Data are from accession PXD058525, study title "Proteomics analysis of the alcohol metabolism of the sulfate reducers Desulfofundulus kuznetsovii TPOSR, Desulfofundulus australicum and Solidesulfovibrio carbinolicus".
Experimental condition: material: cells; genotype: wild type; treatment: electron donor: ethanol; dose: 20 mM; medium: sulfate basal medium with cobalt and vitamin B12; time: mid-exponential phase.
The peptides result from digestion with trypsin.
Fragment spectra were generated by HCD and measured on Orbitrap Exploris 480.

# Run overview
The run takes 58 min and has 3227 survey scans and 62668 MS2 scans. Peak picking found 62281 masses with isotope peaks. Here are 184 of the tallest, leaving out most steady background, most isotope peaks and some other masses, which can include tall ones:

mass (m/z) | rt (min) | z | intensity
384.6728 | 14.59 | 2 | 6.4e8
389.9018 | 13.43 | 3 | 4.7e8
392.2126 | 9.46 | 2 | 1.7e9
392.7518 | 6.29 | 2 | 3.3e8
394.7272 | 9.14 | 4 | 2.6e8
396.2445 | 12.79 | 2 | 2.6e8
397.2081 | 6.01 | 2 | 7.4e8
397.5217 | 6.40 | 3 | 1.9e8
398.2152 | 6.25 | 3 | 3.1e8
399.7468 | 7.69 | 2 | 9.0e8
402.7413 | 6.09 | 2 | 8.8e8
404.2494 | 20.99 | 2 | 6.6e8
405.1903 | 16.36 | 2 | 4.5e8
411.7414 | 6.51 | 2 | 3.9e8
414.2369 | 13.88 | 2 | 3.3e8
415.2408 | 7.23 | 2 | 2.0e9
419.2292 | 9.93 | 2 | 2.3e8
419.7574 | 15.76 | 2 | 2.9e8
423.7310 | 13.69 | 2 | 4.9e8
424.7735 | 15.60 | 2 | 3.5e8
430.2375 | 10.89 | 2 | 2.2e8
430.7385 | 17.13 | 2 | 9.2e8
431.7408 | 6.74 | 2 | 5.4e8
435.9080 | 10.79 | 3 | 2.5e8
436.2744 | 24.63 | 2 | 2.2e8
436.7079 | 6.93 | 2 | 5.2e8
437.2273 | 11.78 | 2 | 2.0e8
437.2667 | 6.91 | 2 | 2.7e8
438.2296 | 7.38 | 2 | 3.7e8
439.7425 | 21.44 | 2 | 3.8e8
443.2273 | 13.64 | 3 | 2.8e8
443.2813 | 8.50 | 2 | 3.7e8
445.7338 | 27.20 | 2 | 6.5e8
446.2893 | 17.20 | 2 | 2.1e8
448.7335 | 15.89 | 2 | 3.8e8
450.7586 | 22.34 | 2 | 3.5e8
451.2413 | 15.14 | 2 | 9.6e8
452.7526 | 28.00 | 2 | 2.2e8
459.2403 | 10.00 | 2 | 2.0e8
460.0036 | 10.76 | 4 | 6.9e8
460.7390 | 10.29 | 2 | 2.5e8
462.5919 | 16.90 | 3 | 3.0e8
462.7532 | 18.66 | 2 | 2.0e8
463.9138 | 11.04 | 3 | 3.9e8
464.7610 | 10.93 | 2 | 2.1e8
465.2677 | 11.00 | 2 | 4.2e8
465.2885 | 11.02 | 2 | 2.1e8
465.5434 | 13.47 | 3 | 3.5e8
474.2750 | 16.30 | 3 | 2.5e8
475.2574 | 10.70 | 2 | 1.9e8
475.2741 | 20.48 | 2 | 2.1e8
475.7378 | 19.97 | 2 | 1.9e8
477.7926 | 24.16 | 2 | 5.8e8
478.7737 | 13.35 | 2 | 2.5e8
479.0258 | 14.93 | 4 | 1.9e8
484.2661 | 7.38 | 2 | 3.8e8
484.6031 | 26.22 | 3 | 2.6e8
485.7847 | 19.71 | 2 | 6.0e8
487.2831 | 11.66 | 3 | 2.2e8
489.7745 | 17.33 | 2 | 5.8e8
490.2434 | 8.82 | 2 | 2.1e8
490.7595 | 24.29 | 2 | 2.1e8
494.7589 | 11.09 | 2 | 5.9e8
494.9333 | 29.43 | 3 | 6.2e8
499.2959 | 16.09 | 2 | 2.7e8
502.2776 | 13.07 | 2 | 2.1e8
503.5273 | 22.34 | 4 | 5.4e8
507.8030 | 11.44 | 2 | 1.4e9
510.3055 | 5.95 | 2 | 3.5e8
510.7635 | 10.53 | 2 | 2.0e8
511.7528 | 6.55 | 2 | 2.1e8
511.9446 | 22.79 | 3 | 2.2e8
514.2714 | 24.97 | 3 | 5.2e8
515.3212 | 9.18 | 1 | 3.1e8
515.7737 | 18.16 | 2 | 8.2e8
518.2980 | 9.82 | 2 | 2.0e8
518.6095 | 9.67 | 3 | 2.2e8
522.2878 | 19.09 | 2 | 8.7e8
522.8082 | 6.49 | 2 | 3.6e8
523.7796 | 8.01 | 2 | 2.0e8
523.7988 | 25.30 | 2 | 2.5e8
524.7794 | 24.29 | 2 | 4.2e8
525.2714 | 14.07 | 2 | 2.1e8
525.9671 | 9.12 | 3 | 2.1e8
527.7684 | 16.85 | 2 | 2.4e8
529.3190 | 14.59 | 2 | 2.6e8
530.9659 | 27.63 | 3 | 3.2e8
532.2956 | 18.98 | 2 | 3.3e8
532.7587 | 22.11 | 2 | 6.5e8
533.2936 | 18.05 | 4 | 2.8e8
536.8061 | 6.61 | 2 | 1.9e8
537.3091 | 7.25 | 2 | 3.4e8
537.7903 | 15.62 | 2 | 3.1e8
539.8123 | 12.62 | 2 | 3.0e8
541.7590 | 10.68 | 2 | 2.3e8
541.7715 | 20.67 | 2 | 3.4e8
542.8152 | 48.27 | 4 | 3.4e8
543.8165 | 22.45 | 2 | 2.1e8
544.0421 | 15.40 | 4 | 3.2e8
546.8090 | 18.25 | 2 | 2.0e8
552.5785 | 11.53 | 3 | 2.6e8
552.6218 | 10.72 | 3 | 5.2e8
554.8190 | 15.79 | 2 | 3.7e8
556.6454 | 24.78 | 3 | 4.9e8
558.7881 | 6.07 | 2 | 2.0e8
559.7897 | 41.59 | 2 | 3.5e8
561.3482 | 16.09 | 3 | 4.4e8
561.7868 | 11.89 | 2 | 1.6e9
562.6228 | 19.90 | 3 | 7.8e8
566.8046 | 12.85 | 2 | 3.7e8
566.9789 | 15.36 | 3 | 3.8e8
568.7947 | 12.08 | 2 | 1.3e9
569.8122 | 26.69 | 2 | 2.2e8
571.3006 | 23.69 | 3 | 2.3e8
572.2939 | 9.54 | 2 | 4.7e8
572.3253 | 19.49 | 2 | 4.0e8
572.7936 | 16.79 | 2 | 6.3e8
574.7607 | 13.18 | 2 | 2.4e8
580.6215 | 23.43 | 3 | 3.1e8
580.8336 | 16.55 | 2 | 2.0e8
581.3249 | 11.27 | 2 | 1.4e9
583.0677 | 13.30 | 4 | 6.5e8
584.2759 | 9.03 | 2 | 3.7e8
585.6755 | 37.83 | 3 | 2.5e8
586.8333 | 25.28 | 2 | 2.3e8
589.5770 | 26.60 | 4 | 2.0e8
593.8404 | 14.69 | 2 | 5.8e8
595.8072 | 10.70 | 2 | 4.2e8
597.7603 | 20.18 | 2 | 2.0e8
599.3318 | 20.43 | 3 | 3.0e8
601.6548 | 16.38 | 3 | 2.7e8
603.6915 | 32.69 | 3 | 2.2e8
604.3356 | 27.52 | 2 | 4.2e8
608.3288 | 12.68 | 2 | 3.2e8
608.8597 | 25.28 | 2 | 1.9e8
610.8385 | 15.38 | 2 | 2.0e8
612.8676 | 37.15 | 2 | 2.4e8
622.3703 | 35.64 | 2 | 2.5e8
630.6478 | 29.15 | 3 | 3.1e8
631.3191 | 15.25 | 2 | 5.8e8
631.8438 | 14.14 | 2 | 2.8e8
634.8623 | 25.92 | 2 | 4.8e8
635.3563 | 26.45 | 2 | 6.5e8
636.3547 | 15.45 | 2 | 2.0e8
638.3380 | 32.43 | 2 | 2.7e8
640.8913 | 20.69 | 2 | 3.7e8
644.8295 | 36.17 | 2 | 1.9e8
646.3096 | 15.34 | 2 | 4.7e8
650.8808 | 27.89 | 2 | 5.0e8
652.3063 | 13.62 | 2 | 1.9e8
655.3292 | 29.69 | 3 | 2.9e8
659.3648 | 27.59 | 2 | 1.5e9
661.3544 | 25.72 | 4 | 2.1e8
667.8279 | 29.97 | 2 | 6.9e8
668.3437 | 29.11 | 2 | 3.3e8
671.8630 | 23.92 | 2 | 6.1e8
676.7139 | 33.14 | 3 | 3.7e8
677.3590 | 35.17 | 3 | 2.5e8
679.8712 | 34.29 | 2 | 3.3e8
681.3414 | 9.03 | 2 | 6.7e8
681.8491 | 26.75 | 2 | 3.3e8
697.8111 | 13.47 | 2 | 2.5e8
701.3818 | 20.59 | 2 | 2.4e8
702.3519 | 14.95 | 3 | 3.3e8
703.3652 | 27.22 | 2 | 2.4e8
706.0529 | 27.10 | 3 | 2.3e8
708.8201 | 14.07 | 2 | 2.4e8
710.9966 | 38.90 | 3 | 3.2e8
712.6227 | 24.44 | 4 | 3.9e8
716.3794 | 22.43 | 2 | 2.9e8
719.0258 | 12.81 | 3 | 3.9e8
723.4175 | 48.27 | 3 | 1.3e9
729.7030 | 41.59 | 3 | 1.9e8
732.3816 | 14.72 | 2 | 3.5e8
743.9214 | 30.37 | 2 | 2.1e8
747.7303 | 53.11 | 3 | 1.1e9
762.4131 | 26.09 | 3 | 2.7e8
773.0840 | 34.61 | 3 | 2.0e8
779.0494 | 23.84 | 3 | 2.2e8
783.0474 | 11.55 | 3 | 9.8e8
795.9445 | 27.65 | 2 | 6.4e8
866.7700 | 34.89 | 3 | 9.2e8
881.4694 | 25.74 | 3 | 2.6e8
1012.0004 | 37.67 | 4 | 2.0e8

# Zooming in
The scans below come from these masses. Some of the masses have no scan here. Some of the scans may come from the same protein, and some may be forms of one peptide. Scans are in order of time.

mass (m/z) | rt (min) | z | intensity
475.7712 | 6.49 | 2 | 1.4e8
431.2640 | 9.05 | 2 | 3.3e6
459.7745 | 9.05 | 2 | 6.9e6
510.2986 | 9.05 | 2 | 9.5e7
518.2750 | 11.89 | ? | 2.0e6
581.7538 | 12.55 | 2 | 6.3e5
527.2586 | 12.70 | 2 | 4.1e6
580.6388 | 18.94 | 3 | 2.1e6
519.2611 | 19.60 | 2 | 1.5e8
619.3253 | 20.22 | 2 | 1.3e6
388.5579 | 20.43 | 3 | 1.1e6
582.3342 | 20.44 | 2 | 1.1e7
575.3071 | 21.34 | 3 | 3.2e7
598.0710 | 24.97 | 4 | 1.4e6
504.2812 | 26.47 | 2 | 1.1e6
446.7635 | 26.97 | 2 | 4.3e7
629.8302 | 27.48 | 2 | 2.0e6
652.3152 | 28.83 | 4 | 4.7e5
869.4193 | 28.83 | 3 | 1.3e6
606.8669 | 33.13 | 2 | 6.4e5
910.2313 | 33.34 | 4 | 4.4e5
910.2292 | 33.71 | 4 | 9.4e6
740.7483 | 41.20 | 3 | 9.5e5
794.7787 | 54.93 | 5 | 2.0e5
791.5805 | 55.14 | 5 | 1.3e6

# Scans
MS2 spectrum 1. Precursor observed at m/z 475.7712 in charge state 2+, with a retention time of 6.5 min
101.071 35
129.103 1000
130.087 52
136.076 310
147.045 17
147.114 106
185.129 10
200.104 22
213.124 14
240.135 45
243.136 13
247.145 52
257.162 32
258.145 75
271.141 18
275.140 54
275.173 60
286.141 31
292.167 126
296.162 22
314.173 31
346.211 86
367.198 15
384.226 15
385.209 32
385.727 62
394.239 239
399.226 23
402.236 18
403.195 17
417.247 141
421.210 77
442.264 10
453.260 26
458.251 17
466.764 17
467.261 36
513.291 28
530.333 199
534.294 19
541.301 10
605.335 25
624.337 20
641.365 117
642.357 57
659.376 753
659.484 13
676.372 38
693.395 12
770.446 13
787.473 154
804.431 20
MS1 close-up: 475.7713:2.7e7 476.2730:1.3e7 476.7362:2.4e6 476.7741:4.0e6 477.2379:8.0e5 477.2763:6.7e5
Shortlist: {"YKELAAQK": "high"}
Assignments:
- 101.071: Q immonium
- 129.103: y1-H2O
- 130.087: y1-NH3
- 136.076: Y immonium
- 147.114: y1
- 185.129: LA internal
- 200.104: AQ internal
- 243.136: EL internal
- 257.162: y2-H2O
- 258.145: y2-NH3
- 271.141: AAQ internal
- 275.140: b2-NH3
- 275.173: y2
- 292.167: b2
- 296.162: ELA-H2O internal
- 314.173: ELA internal
- 346.211: y3
- 384.226: LAAQ internal
- 385.209: ELAA internal
- 385.727: y7-NH3++
- 394.239: y7++
- 417.247: y4
- 421.210: b3
- 466.764: precursor-H2O++
- 467.261: precursor-NH3++
- 530.333: y5
- 534.294: b4
- 605.335: b5
- 641.365: y6-H2O
- 659.376: y6
- 676.372: b6
- 770.446: y7-NH3
- 787.473: y7
- 804.431: b7

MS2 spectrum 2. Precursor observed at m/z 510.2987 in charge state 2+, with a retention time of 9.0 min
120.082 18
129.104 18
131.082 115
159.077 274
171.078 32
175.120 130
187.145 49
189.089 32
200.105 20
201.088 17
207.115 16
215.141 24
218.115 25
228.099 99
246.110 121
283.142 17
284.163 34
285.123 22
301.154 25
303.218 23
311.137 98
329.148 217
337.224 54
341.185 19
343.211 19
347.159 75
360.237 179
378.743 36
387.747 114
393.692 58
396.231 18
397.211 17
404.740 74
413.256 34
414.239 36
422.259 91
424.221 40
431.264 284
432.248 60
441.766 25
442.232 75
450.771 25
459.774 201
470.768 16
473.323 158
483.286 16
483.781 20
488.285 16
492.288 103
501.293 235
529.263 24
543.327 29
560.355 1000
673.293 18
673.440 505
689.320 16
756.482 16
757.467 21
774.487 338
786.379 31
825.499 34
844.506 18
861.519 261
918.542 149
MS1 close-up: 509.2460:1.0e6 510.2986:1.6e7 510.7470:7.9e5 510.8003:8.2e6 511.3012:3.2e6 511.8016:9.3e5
Shortlist: {"TGSTISLGKR": "high"}
Assignments:
- 131.082: a2
- 159.077: b2
- 171.078: ST-H2O internal
- 175.120: y1
- 187.145: TI-CO internal
- 189.089: ST internal
- 215.141: TI internal
- 218.115: a3
- 228.099: b3-H2O
- 246.110: b3
- 303.218: y2
- 329.148: b4-H2O
- 337.224: y6++
- 343.211: y3-NH3
- 347.159: b4
- 360.237: y3
- 378.743: y7-H2O++
- 387.747: y7++
- 414.239: b9-H2O++
- 422.259: y8-H2O++
- 431.264: y8++
- 442.232: b5-H2O
- 450.771: y9-H2O++
- 459.774: y9++
- 473.323: y4
- 501.293: precursor-H2O++
- 529.263: b6-H2O
- 543.327: y5-NH3
- 560.355: y5
- 673.440: y6
- 756.482: y7-H2O
- 757.467: y7-NH3
- 774.487: y7
- 861.519: y8
- 918.542: y9

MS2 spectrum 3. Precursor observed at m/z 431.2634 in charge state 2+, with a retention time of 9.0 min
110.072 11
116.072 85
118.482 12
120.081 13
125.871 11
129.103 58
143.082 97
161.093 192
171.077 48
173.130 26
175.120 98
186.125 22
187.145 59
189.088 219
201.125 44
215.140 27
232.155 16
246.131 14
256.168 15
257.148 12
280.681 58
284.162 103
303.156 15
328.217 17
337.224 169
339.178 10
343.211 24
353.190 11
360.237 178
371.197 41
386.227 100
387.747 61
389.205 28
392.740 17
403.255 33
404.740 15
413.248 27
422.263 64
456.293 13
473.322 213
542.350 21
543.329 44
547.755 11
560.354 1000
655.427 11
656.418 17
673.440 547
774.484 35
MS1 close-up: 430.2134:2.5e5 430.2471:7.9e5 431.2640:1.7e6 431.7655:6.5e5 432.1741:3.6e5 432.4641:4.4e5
Compared with scan 2, the neutral mass is about 158.07 Da lighter. The two peak together, so the shorter may have broken off the longer in the ion source. Shared peaks include scan 2's y1, y3, y4, y5, y6, y6++, y7 and y7++. Moved by the same mass: that scan's b4 to 189.088 (b2 here).
Shortlist: {"STISLGKR": "high"}
Assignments:
- 161.093: a2
- 171.077: b2-H2O
- 173.130: IS-CO internal
- 175.120: y1
- 186.125: GK internal
- 187.145: TI-CO internal
- 189.088: b2
- 201.125: IS internal
- 215.140: TI internal
- 280.681: y5++
- 284.162: b3-H2O
- 328.217: y6-H2O++
- 337.224: y6++
- 343.211: y3-NH3
- 360.237: y3
- 371.197: b4-H2O
- 387.747: y7++
- 389.205: b4
- 422.263: precursor-H2O++
- 456.293: y4-NH3
- 473.322: y4
- 542.350: y5-H2O
- 543.329: y5-NH3
- 560.354: y5
- 655.427: y6-H2O
- 656.418: y6-NH3
- 673.440: y6
- 774.484: y7

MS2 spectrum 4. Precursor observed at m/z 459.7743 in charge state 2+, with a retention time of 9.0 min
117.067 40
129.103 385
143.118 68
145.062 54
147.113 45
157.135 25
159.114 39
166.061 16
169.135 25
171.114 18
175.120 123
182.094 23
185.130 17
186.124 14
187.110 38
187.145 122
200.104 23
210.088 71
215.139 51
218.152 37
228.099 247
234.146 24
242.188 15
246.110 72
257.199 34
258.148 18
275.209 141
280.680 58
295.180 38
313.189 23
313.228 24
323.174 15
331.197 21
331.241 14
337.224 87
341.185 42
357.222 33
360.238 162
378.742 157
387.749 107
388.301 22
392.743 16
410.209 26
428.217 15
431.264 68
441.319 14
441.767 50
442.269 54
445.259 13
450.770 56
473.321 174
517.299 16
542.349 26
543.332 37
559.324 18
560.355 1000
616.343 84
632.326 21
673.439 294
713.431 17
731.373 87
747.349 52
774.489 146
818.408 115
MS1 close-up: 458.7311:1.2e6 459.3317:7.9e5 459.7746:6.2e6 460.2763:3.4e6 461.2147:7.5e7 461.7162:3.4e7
Relative to scan 3, this peptide measures about 57.02 Da heavier. The two peak together, so the shorter may have broken off the longer in the ion source. Recurring here: that scan's y3, y4, y5, y5++, y6, y6++, y7 and y7++. Shifted by that mass: that scan's b2 to 246.110 (b3 here).
Shortlist: {"GSTISLGKR": "high"}
Assignments:
- 117.067: a2
- 143.118: LG-CO internal
- 145.062: b2
- 171.114: LG internal
- 175.120: y1
- 186.124: GK internal
- 187.145: TI-CO internal
- 215.139: TI internal
- 228.099: b3-H2O
- 246.110: b3
- 258.148: SLG internal
- 280.680: y5++
- 337.224: y6++
- 341.185: b4-H2O
- 360.238: y3
- 378.742: y7-H2O++
- 387.749: y7++
- 428.217: b5-H2O
- 431.264: y8++
- 450.770: precursor-H2O++
- 473.321: y4
- 542.349: y5-H2O
- 543.332: y5-NH3
- 560.355: y5
- 673.439: y6
- 774.489: y7

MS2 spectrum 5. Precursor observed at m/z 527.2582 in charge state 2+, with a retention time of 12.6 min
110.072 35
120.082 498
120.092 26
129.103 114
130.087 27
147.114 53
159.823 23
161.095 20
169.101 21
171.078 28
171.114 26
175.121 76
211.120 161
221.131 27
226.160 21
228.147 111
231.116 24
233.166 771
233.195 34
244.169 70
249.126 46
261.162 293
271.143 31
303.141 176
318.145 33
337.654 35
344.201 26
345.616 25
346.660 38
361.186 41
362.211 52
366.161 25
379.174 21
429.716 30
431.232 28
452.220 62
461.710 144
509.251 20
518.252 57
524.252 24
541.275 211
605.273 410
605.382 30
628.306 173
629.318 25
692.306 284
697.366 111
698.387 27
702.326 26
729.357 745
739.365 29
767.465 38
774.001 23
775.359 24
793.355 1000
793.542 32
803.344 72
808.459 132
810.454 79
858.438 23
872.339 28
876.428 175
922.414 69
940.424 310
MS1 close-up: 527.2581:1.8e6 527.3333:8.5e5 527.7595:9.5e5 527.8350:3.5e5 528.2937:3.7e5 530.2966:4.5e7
Shortlist: {"IFTSPM[+15.9949]GER": "high"}
Assignments:
- 120.082: F immonium
- 175.121: y1
- 221.131: FT-CO internal
- 231.116: FT-H2O internal
- 233.166: a2
- 249.126: FT internal
- 261.162: b2
- 271.143: y5-CH4SO++
- 303.141: y5++
- 337.654: y6-H2O++
- 344.201: b3-H2O
- 346.660: y6++
- 361.186: y3
- 362.211: b3
- 431.232: b4-H2O
- 461.710: y8-H2O++
- 518.252: precursor-H2O++
- 541.275: y5-CH4SO
- 605.273: y5
- 628.306: y6-CH4SO
- 692.306: y6
- 729.357: y7-CH4SO
- 793.355: y7
- 876.428: y8-CH4SO
- 922.414: y8-H2O
- 940.424: y8

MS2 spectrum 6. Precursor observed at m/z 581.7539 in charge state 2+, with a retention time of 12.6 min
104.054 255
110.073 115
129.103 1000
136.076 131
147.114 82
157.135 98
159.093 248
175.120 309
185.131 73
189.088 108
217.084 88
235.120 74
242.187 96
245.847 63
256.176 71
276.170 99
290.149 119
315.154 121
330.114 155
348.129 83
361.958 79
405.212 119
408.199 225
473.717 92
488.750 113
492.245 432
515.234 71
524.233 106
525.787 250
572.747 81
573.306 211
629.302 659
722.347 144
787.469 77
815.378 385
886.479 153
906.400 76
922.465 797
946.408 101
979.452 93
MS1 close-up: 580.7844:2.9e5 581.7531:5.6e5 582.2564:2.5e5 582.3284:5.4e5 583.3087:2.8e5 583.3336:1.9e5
Shortlist: {"DTMWHSTER": "high"}
Assignments:
- 104.054: M immonium
- 110.073: H immonium
- 159.093: W immonium
- 175.120: y1
- 189.088: a2
- 217.084: b2
- 315.154: y5++
- 330.114: b3-H2O
- 348.129: b3
- 405.212: y3
- 408.199: y6++
- 473.717: y7++
- 492.245: y4
- 515.234: y8-H2O++
- 524.233: y8++
- 572.747: precursor-H2O++
- 629.302: y5
- 815.378: y6
- 946.408: y7

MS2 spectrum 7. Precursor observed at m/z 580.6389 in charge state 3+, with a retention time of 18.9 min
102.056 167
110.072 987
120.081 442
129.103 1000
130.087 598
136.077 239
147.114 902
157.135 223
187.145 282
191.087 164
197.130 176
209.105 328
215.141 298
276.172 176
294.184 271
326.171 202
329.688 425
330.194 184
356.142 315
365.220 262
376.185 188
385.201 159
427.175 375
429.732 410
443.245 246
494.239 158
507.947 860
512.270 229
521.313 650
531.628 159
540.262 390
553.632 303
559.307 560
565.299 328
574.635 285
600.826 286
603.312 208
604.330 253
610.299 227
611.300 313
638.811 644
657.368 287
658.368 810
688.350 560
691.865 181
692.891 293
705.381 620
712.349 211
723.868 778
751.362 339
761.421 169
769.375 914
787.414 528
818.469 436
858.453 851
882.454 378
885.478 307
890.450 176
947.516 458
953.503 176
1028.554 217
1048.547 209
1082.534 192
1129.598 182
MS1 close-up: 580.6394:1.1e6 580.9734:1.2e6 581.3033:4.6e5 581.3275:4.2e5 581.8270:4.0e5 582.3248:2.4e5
Shortlist: {"M[+15.9949]AHAIATGLAEHGVAFK": "high"}
Assignments:
- 102.056: E immonium
- 110.072: H immonium
- 120.081: F immonium
- 129.103: y1-H2O
- 130.087: y1-NH3
- 147.114: y1
- 191.087: a2
- 209.105: AH internal
- 276.172: y2-H2O
- 294.184: y2
- 329.688: y6++
- 356.142: b3
- 365.220: y3
- 376.185: b8-H2O++
- 385.201: y7-H2O++
- 427.175: b4
- 429.732: y8++
- 507.947: y15+++
- 512.270: a5
- 521.313: y5
- 531.628: y16+++
- 540.262: b5
- 559.307: precursor-CH4SO+++
- 565.299: y11++
- 574.635: precursor-H2O+++
- 600.826: y12++
- 610.299: b12++
- 611.300: b6
- 638.811: b13++
- 657.368: y13++
- 658.368: y6
- 688.350: b14++
- 692.891: y14++
- 712.349: b7
- 723.868: b15++
- 751.362: b8-H2O
- 761.421: y15++
- 769.375: b8
- 787.414: y7
- 858.453: y8
- 882.454: b9
- 953.503: b10
- 1028.554: y10
- 1082.534: b11
- 1129.598: y11

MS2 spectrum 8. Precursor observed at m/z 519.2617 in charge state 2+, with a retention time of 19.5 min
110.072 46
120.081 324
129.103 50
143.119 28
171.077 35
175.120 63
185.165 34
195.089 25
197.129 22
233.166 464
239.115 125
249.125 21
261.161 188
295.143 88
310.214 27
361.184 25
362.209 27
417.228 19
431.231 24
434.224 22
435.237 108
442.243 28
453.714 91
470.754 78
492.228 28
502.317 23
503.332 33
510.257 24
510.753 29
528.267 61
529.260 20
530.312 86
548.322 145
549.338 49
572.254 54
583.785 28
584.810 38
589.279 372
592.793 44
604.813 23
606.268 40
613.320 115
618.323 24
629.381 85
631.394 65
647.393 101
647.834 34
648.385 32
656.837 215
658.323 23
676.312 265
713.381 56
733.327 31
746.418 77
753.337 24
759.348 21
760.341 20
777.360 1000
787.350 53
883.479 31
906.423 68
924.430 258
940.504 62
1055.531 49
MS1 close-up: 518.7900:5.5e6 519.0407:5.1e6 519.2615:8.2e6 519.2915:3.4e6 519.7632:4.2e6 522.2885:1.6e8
Against scan 5, the neutral mass is about 15.99 Da lighter. Shared peaks include scan 5's b2, b3, y1 and y3. Shifted by that mass, divided by the ion's charge: that scan's y5 to 589.279, y5++ to 295.143, y6 to 676.312, y7 to 777.360, y8 to 924.430.
Shortlist: {"IFTSPMGER": "high"}
Assignments:
- 120.081: F immonium
- 175.120: y1
- 233.166: a2
- 249.125: FT internal
- 261.161: b2
- 295.143: y5++
- 361.184: y3
- 362.209: b3
- 431.231: b4-H2O
- 453.714: y8-H2O++
- 492.228: y4
- 510.257: precursor-H2O++
- 510.753: precursor-H2O++ isotope
- 572.254: y5-NH3
- 589.279: y5
- 676.312: y6
- 759.348: y7-H2O
- 760.341: y7-NH3
- 777.360: y7
- 906.423: y8-H2O
- 924.430: y8
Further peaks fit a co-eluting peptide: HTPVIVISGLDGHDQSIRK/4 at m/z 518.79, with b2 239.115, b4 435.237, y4 503.332, b5 548.322, y5 631.394, b6 647.393, y6 746.418, y7 883.479, y8 940.504, y9 1055.531

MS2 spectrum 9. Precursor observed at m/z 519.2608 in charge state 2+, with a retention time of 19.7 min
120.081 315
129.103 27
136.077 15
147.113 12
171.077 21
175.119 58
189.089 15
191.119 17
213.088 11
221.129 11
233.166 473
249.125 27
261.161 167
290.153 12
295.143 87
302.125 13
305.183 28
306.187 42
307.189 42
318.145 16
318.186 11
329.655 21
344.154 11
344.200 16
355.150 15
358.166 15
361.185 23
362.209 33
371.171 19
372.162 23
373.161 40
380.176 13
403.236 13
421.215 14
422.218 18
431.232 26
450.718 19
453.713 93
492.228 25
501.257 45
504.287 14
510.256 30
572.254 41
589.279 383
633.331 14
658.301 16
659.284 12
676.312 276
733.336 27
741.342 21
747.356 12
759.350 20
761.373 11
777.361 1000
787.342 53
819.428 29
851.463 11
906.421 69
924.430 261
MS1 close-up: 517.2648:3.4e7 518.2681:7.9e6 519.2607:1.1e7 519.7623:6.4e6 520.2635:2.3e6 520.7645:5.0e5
The same precursor as scan 8 and at about the same time. Recurring here: that scan's y1, y3, y4, y5, y5++, y6, y7 and y8.
Shortlist: {"IFTSPMGER": "high"}
Assignments:
- 120.081: F immonium
- 171.077: TS-H2O internal
- 175.119: y1
- 189.089: TS internal
- 221.129: FT-CO internal
- 233.166: a2
- 249.125: FT internal
- 261.161: b2
- 295.143: y5++
- 329.655: y6-H2O++
- 344.154: y3-NH3
- 344.200: b3-H2O
- 361.185: y3
- 362.209: b3
- 380.176: y7-H2O++
- 431.232: b4-H2O
- 453.713: y8-H2O++
- 492.228: y4
- 510.256: precursor-H2O++
- 572.254: y5-NH3
- 589.279: y5
- 658.301: y6-H2O
- 659.284: y6-NH3
- 676.312: y6
- 759.350: y7-H2O
- 777.361: y7
- 906.421: y8-H2O
- 924.430: y8

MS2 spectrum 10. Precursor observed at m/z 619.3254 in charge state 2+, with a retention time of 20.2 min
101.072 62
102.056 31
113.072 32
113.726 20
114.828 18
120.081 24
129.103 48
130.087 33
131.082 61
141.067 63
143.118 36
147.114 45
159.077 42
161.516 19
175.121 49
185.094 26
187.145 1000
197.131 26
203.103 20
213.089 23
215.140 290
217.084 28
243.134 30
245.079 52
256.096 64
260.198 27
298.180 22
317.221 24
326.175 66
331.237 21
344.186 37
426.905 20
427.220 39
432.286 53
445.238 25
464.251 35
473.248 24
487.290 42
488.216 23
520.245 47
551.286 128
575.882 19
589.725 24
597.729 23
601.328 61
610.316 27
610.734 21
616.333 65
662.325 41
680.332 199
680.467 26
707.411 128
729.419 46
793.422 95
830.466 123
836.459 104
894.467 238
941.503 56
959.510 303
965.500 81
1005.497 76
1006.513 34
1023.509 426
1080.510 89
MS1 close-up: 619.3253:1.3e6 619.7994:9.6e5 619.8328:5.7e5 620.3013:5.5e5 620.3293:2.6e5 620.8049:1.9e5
Shortlist: {"TIETIESM[+15.9949]GLK": "high"}
Assignments:
- 102.056: E immonium
- 129.103: y1-H2O
- 130.087: y1-NH3
- 147.114: y1
- 187.145: a2
- 197.131: b2-H2O
- 215.140: b2
- 217.084: ES internal
- 243.134: IE internal
- 260.198: y2
- 317.221: y3
- 326.175: b3-H2O
- 344.186: b3
- 427.220: b4-H2O
- 445.238: b4
- 464.251: y4
- 487.290: y5-CH4SO
- 551.286: y5
- 610.316: precursor-H2O++
- 616.333: y6-CH4SO
- 662.325: y6-H2O
- 680.332: y6
- 729.419: y7-CH4SO
- 793.422: y7
- 830.466: y8-CH4SO
- 894.467: y8
- 959.510: y9-CH4SO
- 1005.497: y9-H2O
- 1023.509: y9
Further peaks fit a co-eluting peptide: GTDEEFQTALK/2 at m/z 619.80, with b2 159.077, y3 331.237, y4 432.286, y6 707.411, y7 836.459, y8 965.500

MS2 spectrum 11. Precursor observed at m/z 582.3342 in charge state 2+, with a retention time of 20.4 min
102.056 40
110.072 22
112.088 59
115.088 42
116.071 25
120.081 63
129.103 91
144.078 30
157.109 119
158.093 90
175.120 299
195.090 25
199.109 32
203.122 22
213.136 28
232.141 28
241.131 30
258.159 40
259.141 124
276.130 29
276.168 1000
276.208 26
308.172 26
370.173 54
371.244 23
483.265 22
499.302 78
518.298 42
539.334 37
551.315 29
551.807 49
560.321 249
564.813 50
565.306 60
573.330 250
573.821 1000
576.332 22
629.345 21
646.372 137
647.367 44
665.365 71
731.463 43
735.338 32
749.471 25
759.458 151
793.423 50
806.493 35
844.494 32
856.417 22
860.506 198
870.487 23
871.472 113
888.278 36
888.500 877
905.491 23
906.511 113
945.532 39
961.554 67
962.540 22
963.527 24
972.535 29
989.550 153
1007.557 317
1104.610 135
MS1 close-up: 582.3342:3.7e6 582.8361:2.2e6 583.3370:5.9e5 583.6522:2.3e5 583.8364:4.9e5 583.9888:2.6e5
Shortlist: {"RTLQFLETR": "high"}
Assignments:
- 102.056: E immonium
- 112.088: R-NH3 immonium
- 120.081: F immonium
- 157.109: y1-H2O
- 158.093: y1-NH3
- 175.120: y1
- 241.131: b2-NH3
- 258.159: b2
- 259.141: y2-NH3
- 276.168: y2
- 371.244: b3
- 499.302: b4
- 518.298: y4
- 573.330: precursor-H2O++
- 573.821: precursor-NH3++
- 629.345: b5-NH3
- 646.372: b5
- 665.365: y5
- 731.463: a6
- 759.458: b6
- 793.423: y6
- 860.506: a7
- 870.487: b7-H2O
- 871.472: b7-NH3
- 888.500: b7
- 906.511: y7
- 961.554: a8
- 989.550: b8
- 1007.557: y8

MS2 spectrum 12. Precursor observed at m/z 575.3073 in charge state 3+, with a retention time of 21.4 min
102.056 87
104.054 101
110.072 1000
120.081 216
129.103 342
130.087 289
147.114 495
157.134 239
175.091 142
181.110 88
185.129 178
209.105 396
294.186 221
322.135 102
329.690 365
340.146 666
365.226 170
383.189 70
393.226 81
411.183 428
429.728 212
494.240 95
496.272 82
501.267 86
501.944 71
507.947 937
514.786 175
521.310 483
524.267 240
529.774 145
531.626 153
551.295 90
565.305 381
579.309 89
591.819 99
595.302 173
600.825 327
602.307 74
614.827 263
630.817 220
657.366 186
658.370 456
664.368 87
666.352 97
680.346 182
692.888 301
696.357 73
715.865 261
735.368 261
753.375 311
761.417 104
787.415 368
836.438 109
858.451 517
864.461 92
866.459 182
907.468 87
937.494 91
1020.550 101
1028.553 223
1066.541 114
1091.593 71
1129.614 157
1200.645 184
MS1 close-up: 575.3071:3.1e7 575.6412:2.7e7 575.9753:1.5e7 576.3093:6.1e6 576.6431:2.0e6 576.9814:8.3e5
Relative to scan 7, this peptide measures about 15.99 Da lighter. Recurring here: scan 7's y11, y11++, y12++, y13++, y14++, y15++, y15+++ and y16+++. Moved by the same mass: scan 7's b3 to 340.146, b4 to 411.183, b5 to 524.267, b6 to 595.302, b7 to 696.357.
Shortlist: {"MAHAIATGLAEHGVAFK": "high"}
Assignments:
- 102.056: E immonium
- 104.054: M immonium
- 110.072: H immonium
- 120.081: F immonium
- 129.103: y1-H2O
- 130.087: y1-NH3
- 147.114: y1
- 157.134: AI-CO internal
- 175.091: a2
- 181.110: AH-CO internal
- 185.129: AI internal
- 209.105: AH internal
- 294.186: y2
- 322.135: b3-H2O
- 329.690: y6++
- 340.146: b3
- 365.226: y3
- 383.189: a4
- 393.226: AHAI internal
- 411.183: b4
- 429.728: y8++
- 496.272: a5
- 507.947: y15+++
- 514.786: y10++
- 521.310: y5
- 524.267: b5
- 531.626: y16+++
- 565.305: y11++
- 591.819: y12-H2O++
- 595.302: b6
- 600.825: y12++
- 602.307: b12++
- 630.817: b13++
- 657.366: y13++
- 658.370: y6
- 680.346: b14++
- 692.888: y14++
- 696.357: b7
- 715.865: b15++
- 735.368: b8-H2O
- 753.375: b8
- 761.417: y15++
- 787.415: y7
- 858.451: y8
- 866.459: b9
- 937.494: b10
- 1028.553: y10
- 1066.541: b11
- 1129.614: y11
- 1200.645: y12

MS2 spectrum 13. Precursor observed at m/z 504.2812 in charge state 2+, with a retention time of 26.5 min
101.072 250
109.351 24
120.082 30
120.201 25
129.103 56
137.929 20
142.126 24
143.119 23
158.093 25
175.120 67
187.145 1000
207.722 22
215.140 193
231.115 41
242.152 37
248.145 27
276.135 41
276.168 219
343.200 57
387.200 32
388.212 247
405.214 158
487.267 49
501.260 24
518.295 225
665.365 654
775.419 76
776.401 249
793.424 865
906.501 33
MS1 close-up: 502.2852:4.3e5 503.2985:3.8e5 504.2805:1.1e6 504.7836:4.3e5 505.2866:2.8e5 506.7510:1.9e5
Relative to scan 11, the neutral mass is about 156.11 Da lighter. Shared peaks include scan 11's y1, y2, y4, y5, y6 and y7. Shifted by that mass: scan 11's b3 to 215.140 (b2 here), b4 to 343.200 (b3 here).
Shortlist: {"TLQFLETR": "high"}
Assignments:
- 101.072: Q immonium
- 120.082: F immonium
- 158.093: y1-NH3
- 175.120: y1
- 187.145: a2
- 215.140: b2
- 242.152: LQ internal
- 276.135: QF internal
- 276.168: y2
- 343.200: b3
- 387.200: y3-H2O
- 388.212: y6-H2O++
- 405.214: y3
- 518.295: y4
- 665.365: y5
- 775.419: y6-H2O
- 776.401: y6-NH3
- 793.424: y6
- 906.501: y7

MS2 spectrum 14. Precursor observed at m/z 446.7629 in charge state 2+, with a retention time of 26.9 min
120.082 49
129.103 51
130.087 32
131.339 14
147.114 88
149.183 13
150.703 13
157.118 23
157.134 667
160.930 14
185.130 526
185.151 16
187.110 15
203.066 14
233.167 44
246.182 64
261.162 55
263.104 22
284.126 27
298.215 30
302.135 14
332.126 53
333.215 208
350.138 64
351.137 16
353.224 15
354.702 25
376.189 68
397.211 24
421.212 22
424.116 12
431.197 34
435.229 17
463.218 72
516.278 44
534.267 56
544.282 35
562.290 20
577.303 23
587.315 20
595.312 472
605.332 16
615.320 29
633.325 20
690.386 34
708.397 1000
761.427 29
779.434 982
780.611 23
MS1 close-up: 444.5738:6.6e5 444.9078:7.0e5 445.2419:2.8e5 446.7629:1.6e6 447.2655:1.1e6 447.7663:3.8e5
Shortlist: {"IALFDSVK": "high"}
Assignments:
- 120.082: F immonium
- 129.103: y1-H2O
- 130.087: y1-NH3
- 147.114: y1
- 157.134: a2
- 185.130: b2
- 187.110: SV internal
- 203.066: DS internal
- 233.167: LF-CO internal
- 246.182: y2
- 261.162: LF internal
- 263.104: FD internal
- 284.126: DSV-H2O internal
- 298.215: b3
- 302.135: DSV internal
- 332.126: FDS-H2O internal
- 333.215: y3
- 350.138: FDS internal
- 354.702: y6++
- 376.189: LFD internal
- 463.218: LFDS internal
- 577.303: y5-H2O
- 595.312: y5
- 690.386: y6-H2O
- 708.397: y6
- 761.427: y7-H2O
- 779.434: y7

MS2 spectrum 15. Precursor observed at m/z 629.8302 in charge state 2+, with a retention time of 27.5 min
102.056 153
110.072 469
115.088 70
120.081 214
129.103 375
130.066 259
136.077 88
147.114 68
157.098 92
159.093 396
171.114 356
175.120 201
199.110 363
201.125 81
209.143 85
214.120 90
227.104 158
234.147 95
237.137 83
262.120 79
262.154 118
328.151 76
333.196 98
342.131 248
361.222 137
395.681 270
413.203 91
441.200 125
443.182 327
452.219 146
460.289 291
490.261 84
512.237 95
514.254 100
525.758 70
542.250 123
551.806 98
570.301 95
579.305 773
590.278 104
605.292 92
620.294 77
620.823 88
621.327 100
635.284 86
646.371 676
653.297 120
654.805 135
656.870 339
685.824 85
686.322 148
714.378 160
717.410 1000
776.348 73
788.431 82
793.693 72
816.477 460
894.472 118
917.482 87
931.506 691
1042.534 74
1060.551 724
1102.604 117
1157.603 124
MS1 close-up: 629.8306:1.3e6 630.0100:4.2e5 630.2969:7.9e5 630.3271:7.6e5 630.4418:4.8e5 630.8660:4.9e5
Shortlist: {"TPEDVAWVVSR": "high"}
Assignments:
- 102.056: E immonium
- 159.093: W immonium
- 171.114: a2
- 175.120: y1
- 199.110: b2
- 227.104: PE internal
- 262.154: y2
- 328.151: b3
- 342.131: PED internal
- 361.222: y3
- 441.200: PEDV internal
- 443.182: b4
- 460.289: y4
- 512.237: PEDVA internal
- 514.254: a5
- 542.250: b5
- 570.301: y10-H2O++
- 579.305: y10++
- 620.823: precursor-H2O++
- 621.327: precursor-H2O++ isotope
- 646.371: y5
- 717.410: y6
- 816.477: y7
- 931.506: y8
- 1042.534: y9-H2O
- 1060.551: y9
- 1157.603: y10

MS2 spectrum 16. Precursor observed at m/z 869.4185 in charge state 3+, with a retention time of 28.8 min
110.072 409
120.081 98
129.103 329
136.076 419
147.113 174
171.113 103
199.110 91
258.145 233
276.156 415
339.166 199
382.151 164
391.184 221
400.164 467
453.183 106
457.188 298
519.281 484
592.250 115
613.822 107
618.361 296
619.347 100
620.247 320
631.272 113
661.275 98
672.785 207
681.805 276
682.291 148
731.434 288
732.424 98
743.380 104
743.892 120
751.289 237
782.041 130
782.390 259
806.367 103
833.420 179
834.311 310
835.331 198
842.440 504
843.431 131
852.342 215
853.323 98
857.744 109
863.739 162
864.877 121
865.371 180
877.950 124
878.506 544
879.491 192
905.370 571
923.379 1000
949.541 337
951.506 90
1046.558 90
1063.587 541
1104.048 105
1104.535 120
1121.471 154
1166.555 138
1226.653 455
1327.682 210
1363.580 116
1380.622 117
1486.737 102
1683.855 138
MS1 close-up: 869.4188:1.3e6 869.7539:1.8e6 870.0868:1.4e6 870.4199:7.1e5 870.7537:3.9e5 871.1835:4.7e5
Shortlist: {"DFHGYMTAPTGTTYNAFLVKDEK": "high"}
Assignments:
- 110.072: H immonium
- 120.081: F immonium
- 129.103: y1-H2O
- 136.076: Y immonium
- 147.113: y1
- 171.113: PT-CO internal
- 199.110: PT internal
- 258.145: y2-H2O
- 276.156: y2
- 382.151: b3-H2O
- 391.184: y3
- 400.164: b3
- 453.183: b8-H2O++
- 457.188: b4
- 519.281: y4
- 592.250: a5
- 613.822: y10++
- 618.361: y5
- 620.247: b5
- 631.272: b12-H2O++
- 681.805: b13-H2O++
- 731.434: y6
- 743.380: y13++
- 751.289: b6
- 833.420: y15-H2O++
- 842.440: y15++
- 852.342: b7
- 863.739: precursor-NH3+++
- 864.877: b16++
- 865.371: b16++ isotope
- 877.950: y16++
- 878.506: y7
- 905.370: b8-H2O
- 923.379: b8
- 949.541: y8
- 1046.558: y9-NH3
- 1063.587: y9
- 1104.048: y20++
- 1121.471: b10
- 1226.653: y10
- 1327.682: y11
- 1380.622: b13
- 1683.855: y15

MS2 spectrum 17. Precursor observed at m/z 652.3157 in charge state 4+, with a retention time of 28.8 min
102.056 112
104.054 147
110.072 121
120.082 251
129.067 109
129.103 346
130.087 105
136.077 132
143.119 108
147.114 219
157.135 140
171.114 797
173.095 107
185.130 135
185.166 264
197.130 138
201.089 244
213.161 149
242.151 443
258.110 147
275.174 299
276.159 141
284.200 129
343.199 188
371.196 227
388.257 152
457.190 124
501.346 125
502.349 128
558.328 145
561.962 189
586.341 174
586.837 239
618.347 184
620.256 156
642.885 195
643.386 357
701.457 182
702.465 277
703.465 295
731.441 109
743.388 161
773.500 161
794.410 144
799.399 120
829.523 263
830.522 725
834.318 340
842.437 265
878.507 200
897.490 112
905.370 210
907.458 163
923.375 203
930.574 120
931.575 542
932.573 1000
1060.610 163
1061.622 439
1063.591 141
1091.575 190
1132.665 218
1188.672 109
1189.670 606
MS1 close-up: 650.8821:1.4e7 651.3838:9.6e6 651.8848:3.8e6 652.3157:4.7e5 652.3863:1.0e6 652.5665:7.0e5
The same neutral mass as scan 16, at another charge and at about the same time. Recurring here: scan 16's y1, y2, y5, y6, y7, y9, y13++ and y15++.
Shortlist: {"DFHGYMTAPTGTTYNAFLVKDEK": "fairly high"}
Assignments:
- 102.056: E immonium
- 104.054: M immonium
- 110.072: H immonium
- 120.082: F immonium
- 129.103: y1-H2O
- 130.087: y1-NH3
- 136.077: Y immonium
- 147.114: y1
- 276.159: y2
- 343.199: VKD internal
- 457.190: b4
- 561.962: y15+++
- 618.347: y5
- 620.256: b5
- 731.441: y6
- 743.388: y13++
- 834.318: b7-H2O
- 842.437: y15++
- 878.507: y7
- 905.370: b8-H2O
- 923.375: b8
- 1063.591: y9
Further peaks fit a co-eluting peptide: IGAETGASILLGAK/2 at m/z 650.88, with b2 171.114, b3 242.151, y3 275.174, b4 371.196, y4 388.257, y5 501.346, y7 701.457, y9 829.523, y10 930.574

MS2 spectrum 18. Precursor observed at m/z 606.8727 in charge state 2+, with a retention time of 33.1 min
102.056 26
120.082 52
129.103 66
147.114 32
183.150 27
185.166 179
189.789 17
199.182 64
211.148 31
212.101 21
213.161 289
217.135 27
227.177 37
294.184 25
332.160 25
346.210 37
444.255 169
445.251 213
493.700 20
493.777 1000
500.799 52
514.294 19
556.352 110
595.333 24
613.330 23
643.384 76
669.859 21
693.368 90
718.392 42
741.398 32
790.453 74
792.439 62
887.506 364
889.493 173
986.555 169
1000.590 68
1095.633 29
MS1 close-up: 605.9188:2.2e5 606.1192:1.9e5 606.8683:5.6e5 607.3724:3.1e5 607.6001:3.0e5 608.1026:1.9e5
Shortlist: {"IVLPFSPIAQK": "high"}
Assignments:
- 120.082: F immonium
- 129.103: y1-H2O
- 147.114: y1
- 185.166: a2
- 213.161: b2
- 346.210: y3
- 444.255: y8++
- 445.251: LPFS internal
- 500.799: y9++
- 556.352: y5
- 643.384: y6
- 790.453: y7
- 887.506: y8
- 1000.590: y9

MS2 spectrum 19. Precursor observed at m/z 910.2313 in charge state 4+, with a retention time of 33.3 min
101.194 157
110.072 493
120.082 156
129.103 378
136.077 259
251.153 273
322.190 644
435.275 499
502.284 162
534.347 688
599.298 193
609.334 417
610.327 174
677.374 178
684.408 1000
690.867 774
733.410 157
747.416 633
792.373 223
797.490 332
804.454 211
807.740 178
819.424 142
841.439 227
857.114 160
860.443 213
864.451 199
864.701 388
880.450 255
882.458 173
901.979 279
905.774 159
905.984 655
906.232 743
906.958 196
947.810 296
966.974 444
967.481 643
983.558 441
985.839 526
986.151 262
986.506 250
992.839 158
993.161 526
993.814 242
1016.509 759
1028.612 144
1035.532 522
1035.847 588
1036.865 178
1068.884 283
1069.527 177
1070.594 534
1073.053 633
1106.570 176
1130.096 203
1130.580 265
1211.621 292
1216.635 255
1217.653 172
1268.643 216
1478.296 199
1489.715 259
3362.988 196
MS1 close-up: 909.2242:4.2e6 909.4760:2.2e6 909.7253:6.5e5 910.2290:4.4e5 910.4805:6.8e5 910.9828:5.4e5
Shortlist: {"LAHLVKPEDVDYLIVNHVEMDHSGELPELVAR": "fairly high"}
Assignments:
- 110.072: H immonium
- 136.077: Y immonium
- 251.153: HL internal
- 322.190: b3
- 435.275: b4
- 502.284: b9++
- 534.347: b5
- 609.334: b11++
- 684.408: y6
- 690.867: b12++
- 747.416: b13++
- 797.490: y7
- 905.984: precursor-NH3++++
- 906.232: precursor-NH3++++ isotope
- 947.810: b25+++
- 966.974: y17++
- 967.481: y17++ isotope
- 983.558: y9
- 992.839: y26+++
- 1016.509: y18++
- 1035.532: y27+++
- 1070.594: y10
- 1073.053: y19++
- 1217.653: b11
- 1268.643: y22++

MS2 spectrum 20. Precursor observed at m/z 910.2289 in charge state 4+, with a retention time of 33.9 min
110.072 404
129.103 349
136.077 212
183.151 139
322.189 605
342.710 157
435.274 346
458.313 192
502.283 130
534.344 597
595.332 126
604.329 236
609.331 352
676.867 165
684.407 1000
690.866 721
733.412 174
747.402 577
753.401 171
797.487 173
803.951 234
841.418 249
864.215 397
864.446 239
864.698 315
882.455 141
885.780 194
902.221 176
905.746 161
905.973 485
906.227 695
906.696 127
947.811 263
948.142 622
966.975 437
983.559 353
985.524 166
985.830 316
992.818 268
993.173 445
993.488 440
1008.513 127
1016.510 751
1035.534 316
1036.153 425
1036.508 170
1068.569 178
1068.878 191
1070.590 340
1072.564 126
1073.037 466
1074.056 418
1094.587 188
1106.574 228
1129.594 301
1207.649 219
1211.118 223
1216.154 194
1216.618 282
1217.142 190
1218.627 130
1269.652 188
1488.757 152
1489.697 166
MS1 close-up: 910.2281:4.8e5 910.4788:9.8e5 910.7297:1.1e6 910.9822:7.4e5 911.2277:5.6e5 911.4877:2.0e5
The same precursor as scan 19. Shared peaks include that scan's y7, y9, y10, y17++, y18++, y19++, y26+++ and y27+++.
Shortlist: {"LAHLVKPEDVDYLIVNHVEMDHSGELPELVAR": "high"}
Assignments:
- 110.072: H immonium
- 136.077: Y immonium
- 322.189: b3
- 342.710: y6++
- 435.274: b4
- 458.313: y4
- 502.283: b9++
- 534.344: b5
- 595.332: y11-H2O++
- 604.329: y11++
- 609.331: b11++
- 684.407: y6
- 690.866: b12++
- 747.402: b13++
- 753.401: y20+++
- 797.487: y7
- 803.951: b14++
- 841.418: y15++
- 885.780: b23+++
- 905.973: precursor-NH3++++
- 906.227: precursor-NH3++++ isotope
- 947.811: b25+++
- 948.142: b25+++ isotope
- 966.975: y17++
- 983.559: y9
- 992.818: y26+++
- 1016.510: y18++
- 1035.534: y27+++
- 1070.590: y10
- 1073.037: y19++
- 1129.594: y20++
- 1207.649: y11
- 1211.118: y21++
- 1488.757: y26++

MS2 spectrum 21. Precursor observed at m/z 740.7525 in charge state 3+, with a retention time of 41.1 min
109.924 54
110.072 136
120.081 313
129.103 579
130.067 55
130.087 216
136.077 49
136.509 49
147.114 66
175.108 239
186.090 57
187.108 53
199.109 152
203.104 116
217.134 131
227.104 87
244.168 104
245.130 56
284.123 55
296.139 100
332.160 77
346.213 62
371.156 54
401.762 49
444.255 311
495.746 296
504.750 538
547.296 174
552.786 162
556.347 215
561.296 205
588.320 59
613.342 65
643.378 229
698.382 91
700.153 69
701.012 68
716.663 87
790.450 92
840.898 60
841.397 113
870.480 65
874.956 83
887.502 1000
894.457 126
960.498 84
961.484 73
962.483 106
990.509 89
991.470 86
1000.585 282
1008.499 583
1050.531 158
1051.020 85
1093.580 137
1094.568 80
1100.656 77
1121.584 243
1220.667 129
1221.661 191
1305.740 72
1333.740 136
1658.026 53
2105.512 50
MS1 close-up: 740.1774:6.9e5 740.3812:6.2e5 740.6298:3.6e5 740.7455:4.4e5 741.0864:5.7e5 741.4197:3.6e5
Relative to scan 18, this peptide measures about 1007.50 Da heavier. The peaks in common include that scan's y1, y3, y5, y6, y7, y8, y8++ and y9. Shifted by that mass: that scan's b2 to 1220.667 (b10 here).
Shortlist: {"QLDRYFANIVLPFSPIAQK": "high"}
Assignments:
- 120.081: F immonium
- 129.103: y1-H2O
- 130.087: y1-NH3
- 136.077: Y immonium
- 147.114: y1
- 186.090: AN internal
- 217.134: PF-CO internal
- 245.130: PF internal
- 332.160: PFS internal
- 346.213: y3
- 444.255: y8++
- 495.746: b8-H2O++
- 504.750: b8++
- 552.786: b9-NH3++
- 556.347: y5
- 561.296: b9++
- 613.342: PFSPIA internal
- 643.378: y6
- 790.450: y7
- 870.480: y8-NH3
- 887.502: y8
- 894.457: b7
- 991.470: b8-NH3
- 1000.585: y9
- 1008.499: b8
- 1093.580: a9
- 1121.584: b9
- 1220.667: b10
- 1221.661: b10 isotope
- 1305.740: a11
- 1333.740: b11

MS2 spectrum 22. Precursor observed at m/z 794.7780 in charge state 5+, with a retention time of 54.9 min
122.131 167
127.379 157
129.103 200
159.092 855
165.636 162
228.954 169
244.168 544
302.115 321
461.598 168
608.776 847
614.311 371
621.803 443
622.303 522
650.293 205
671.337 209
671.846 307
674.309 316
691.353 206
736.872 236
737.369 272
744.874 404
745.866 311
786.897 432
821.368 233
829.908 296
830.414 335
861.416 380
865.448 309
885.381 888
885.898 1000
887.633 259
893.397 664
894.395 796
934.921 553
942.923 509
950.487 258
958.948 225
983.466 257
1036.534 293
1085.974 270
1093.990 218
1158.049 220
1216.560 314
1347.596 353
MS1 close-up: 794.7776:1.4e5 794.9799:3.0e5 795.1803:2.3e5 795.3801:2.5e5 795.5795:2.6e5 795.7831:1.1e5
Shortlist: {"LMNLHAFDHSDVMEEVWDAAAVFVGSATHNNGM[+15.9949]LPK": "low"}
Assignments:
- 129.103: y1-H2O
- 159.092: W immonium
- 244.168: y2
- 621.803: y12++
- 622.303: y12++ isotope
- 671.337: y13++
- 744.874: y14++
- 829.908: y16++
- 830.414: y16++ isotope
- 865.448: y17++
- 885.381: b15++
- 934.921: b16++

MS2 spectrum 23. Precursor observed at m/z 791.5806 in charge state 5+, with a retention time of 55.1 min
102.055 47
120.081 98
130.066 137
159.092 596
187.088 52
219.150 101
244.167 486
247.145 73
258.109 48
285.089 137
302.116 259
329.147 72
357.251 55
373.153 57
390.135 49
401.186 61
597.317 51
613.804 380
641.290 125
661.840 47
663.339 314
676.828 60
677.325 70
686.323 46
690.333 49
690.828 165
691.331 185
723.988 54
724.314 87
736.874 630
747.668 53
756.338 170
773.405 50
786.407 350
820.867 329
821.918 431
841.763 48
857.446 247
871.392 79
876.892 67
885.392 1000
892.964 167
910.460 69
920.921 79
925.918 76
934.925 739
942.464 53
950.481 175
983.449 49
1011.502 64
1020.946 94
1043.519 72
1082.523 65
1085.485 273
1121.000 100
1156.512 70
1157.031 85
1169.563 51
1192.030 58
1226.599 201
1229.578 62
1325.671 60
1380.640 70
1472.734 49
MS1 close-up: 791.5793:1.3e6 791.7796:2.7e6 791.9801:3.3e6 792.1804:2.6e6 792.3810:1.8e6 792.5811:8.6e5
Shortlist: {"LMNLHAFDHSDVMEEVWDAAAVFVGSATHNNGMLPK": "high"}
Assignments:
- 102.055: E immonium
- 120.081: F immonium
- 159.092: W immonium
- 219.150: VF-CO internal
- 244.167: y2
- 247.145: VF internal
- 258.109: DAA internal
- 302.116: WD internal
- 329.147: DAAA internal
- 357.251: y3
- 373.153: WDA internal
- 390.135: MEE internal
- 401.186: VWD internal
- 613.804: y12++
- 641.290: b11++
- 663.339: y13++
- 690.828: b12++
- 691.331: b12++ isotope
- 723.988: b18+++
- 736.874: y14++
- 747.668: b19+++
- 756.338: b13++
- 773.405: y7
- 786.407: y15++
- 820.867: b14++
- 821.918: y16++
- 857.446: y17++
- 885.392: b15++
- 892.964: y18++
- 910.460: y8
- 925.918: b16-H2O++
- 934.925: b16++
- 942.464: b8
- 950.481: y19++
- 1011.502: y9
- 1043.519: y20++
- 1085.485: b18++
- 1121.000: b19++
- 1156.512: b20++
- 1192.030: b21++
- 1226.599: y12
- 1325.671: y13
- 1380.640: b12
- 1472.734: y14

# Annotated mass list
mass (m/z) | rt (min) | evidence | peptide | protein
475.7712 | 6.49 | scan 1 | YKELAAQK | MBL fold metallo-hydrolase (A0A4P6HJ40)
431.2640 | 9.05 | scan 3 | STISLGKR | MBL fold metallo-hydrolase (A0A4P6HJ40)
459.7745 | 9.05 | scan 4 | GSTISLGKR | MBL fold metallo-hydrolase (A0A4P6HJ40)
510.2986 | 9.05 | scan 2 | TGSTISLGKR | MBL fold metallo-hydrolase (A0A4P6HJ40)
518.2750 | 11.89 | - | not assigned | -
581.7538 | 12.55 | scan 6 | DTMWHSTER | MBL fold metallo-hydrolase (A0A4P6HJ40)
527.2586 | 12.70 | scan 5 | IFTSPM[+15.9949]GER | MBL fold metallo-hydrolase (A0A4P6HJ40)
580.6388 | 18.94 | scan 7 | M[+15.9949]AHAIATGLAEHGVAFK | MBL fold metallo-hydrolase (A0A4P6HJ40)
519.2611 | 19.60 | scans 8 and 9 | IFTSPMGER | MBL fold metallo-hydrolase (A0A4P6HJ40)
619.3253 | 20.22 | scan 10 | TIETIESM[+15.9949]GLK | MBL fold metallo-hydrolase (A0A4P6HJ40)
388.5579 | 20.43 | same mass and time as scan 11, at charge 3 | RTLQFLETR | MBL fold metallo-hydrolase (A0A4P6HJ40)
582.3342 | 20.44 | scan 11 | RTLQFLETR | MBL fold metallo-hydrolase (A0A4P6HJ40)
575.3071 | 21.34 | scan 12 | MAHAIATGLAEHGVAFK | MBL fold metallo-hydrolase (A0A4P6HJ40)
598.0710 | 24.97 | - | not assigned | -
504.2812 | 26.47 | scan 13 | TLQFLETR | MBL fold metallo-hydrolase (A0A4P6HJ40)
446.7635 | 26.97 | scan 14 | IALFDSVK | MBL fold metallo-hydrolase (A0A4P6HJ40)
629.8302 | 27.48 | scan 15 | TPEDVAWVVSR | MBL fold metallo-hydrolase (A0A4P6HJ40)
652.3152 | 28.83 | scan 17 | DFHGYMTAPTGTTYNAFLVKDEK | MBL fold metallo-hydrolase (A0A4P6HJ40)
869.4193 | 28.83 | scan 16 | DFHGYMTAPTGTTYNAFLVKDEK | MBL fold metallo-hydrolase (A0A4P6HJ40)
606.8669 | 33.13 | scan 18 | IVLPFSPIAQK | MBL fold metallo-hydrolase (A0A4P6HJ40)
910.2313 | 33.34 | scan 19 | LAHLVKPEDVDYLIVNHVEMDHSGELPELVAR | MBL fold metallo-hydrolase (A0A4P6HJ40)
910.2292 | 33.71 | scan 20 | LAHLVKPEDVDYLIVNHVEMDHSGELPELVAR | MBL fold metallo-hydrolase (A0A4P6HJ40)
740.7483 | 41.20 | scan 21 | QLDRYFANIVLPFSPIAQK | MBL fold metallo-hydrolase (A0A4P6HJ40)
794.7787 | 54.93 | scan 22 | LMNLHAFDHSDVMEEVWDAAAVFVGSATHNNGM[+15.9949]LPK (uncertain) | MBL fold metallo-hydrolase (A0A4P6HJ40), if the peptide is right
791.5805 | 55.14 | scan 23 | LMNLHAFDHSDVMEEVWDAAAVFVGSATHNNGMLPK | MBL fold metallo-hydrolase (A0A4P6HJ40)

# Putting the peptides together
- Scans 1, 2, 3, 4, 5, 6, 7, 8, 9, 10, 11, 12, 13, 14, 15, 16, 17, 18, 19, 20, 21 and 23: 17 peptides of MBL fold metallo-hydrolase (C3Y92_04040, A0A4P6HJ40, Solidesulfovibrio carbinolicus). These scans cover residues 22-52, 63-94, 100-108, 126-143, 189-218, 232-250 and 260-321 of its 402 residues. Scan 22 may belong here too.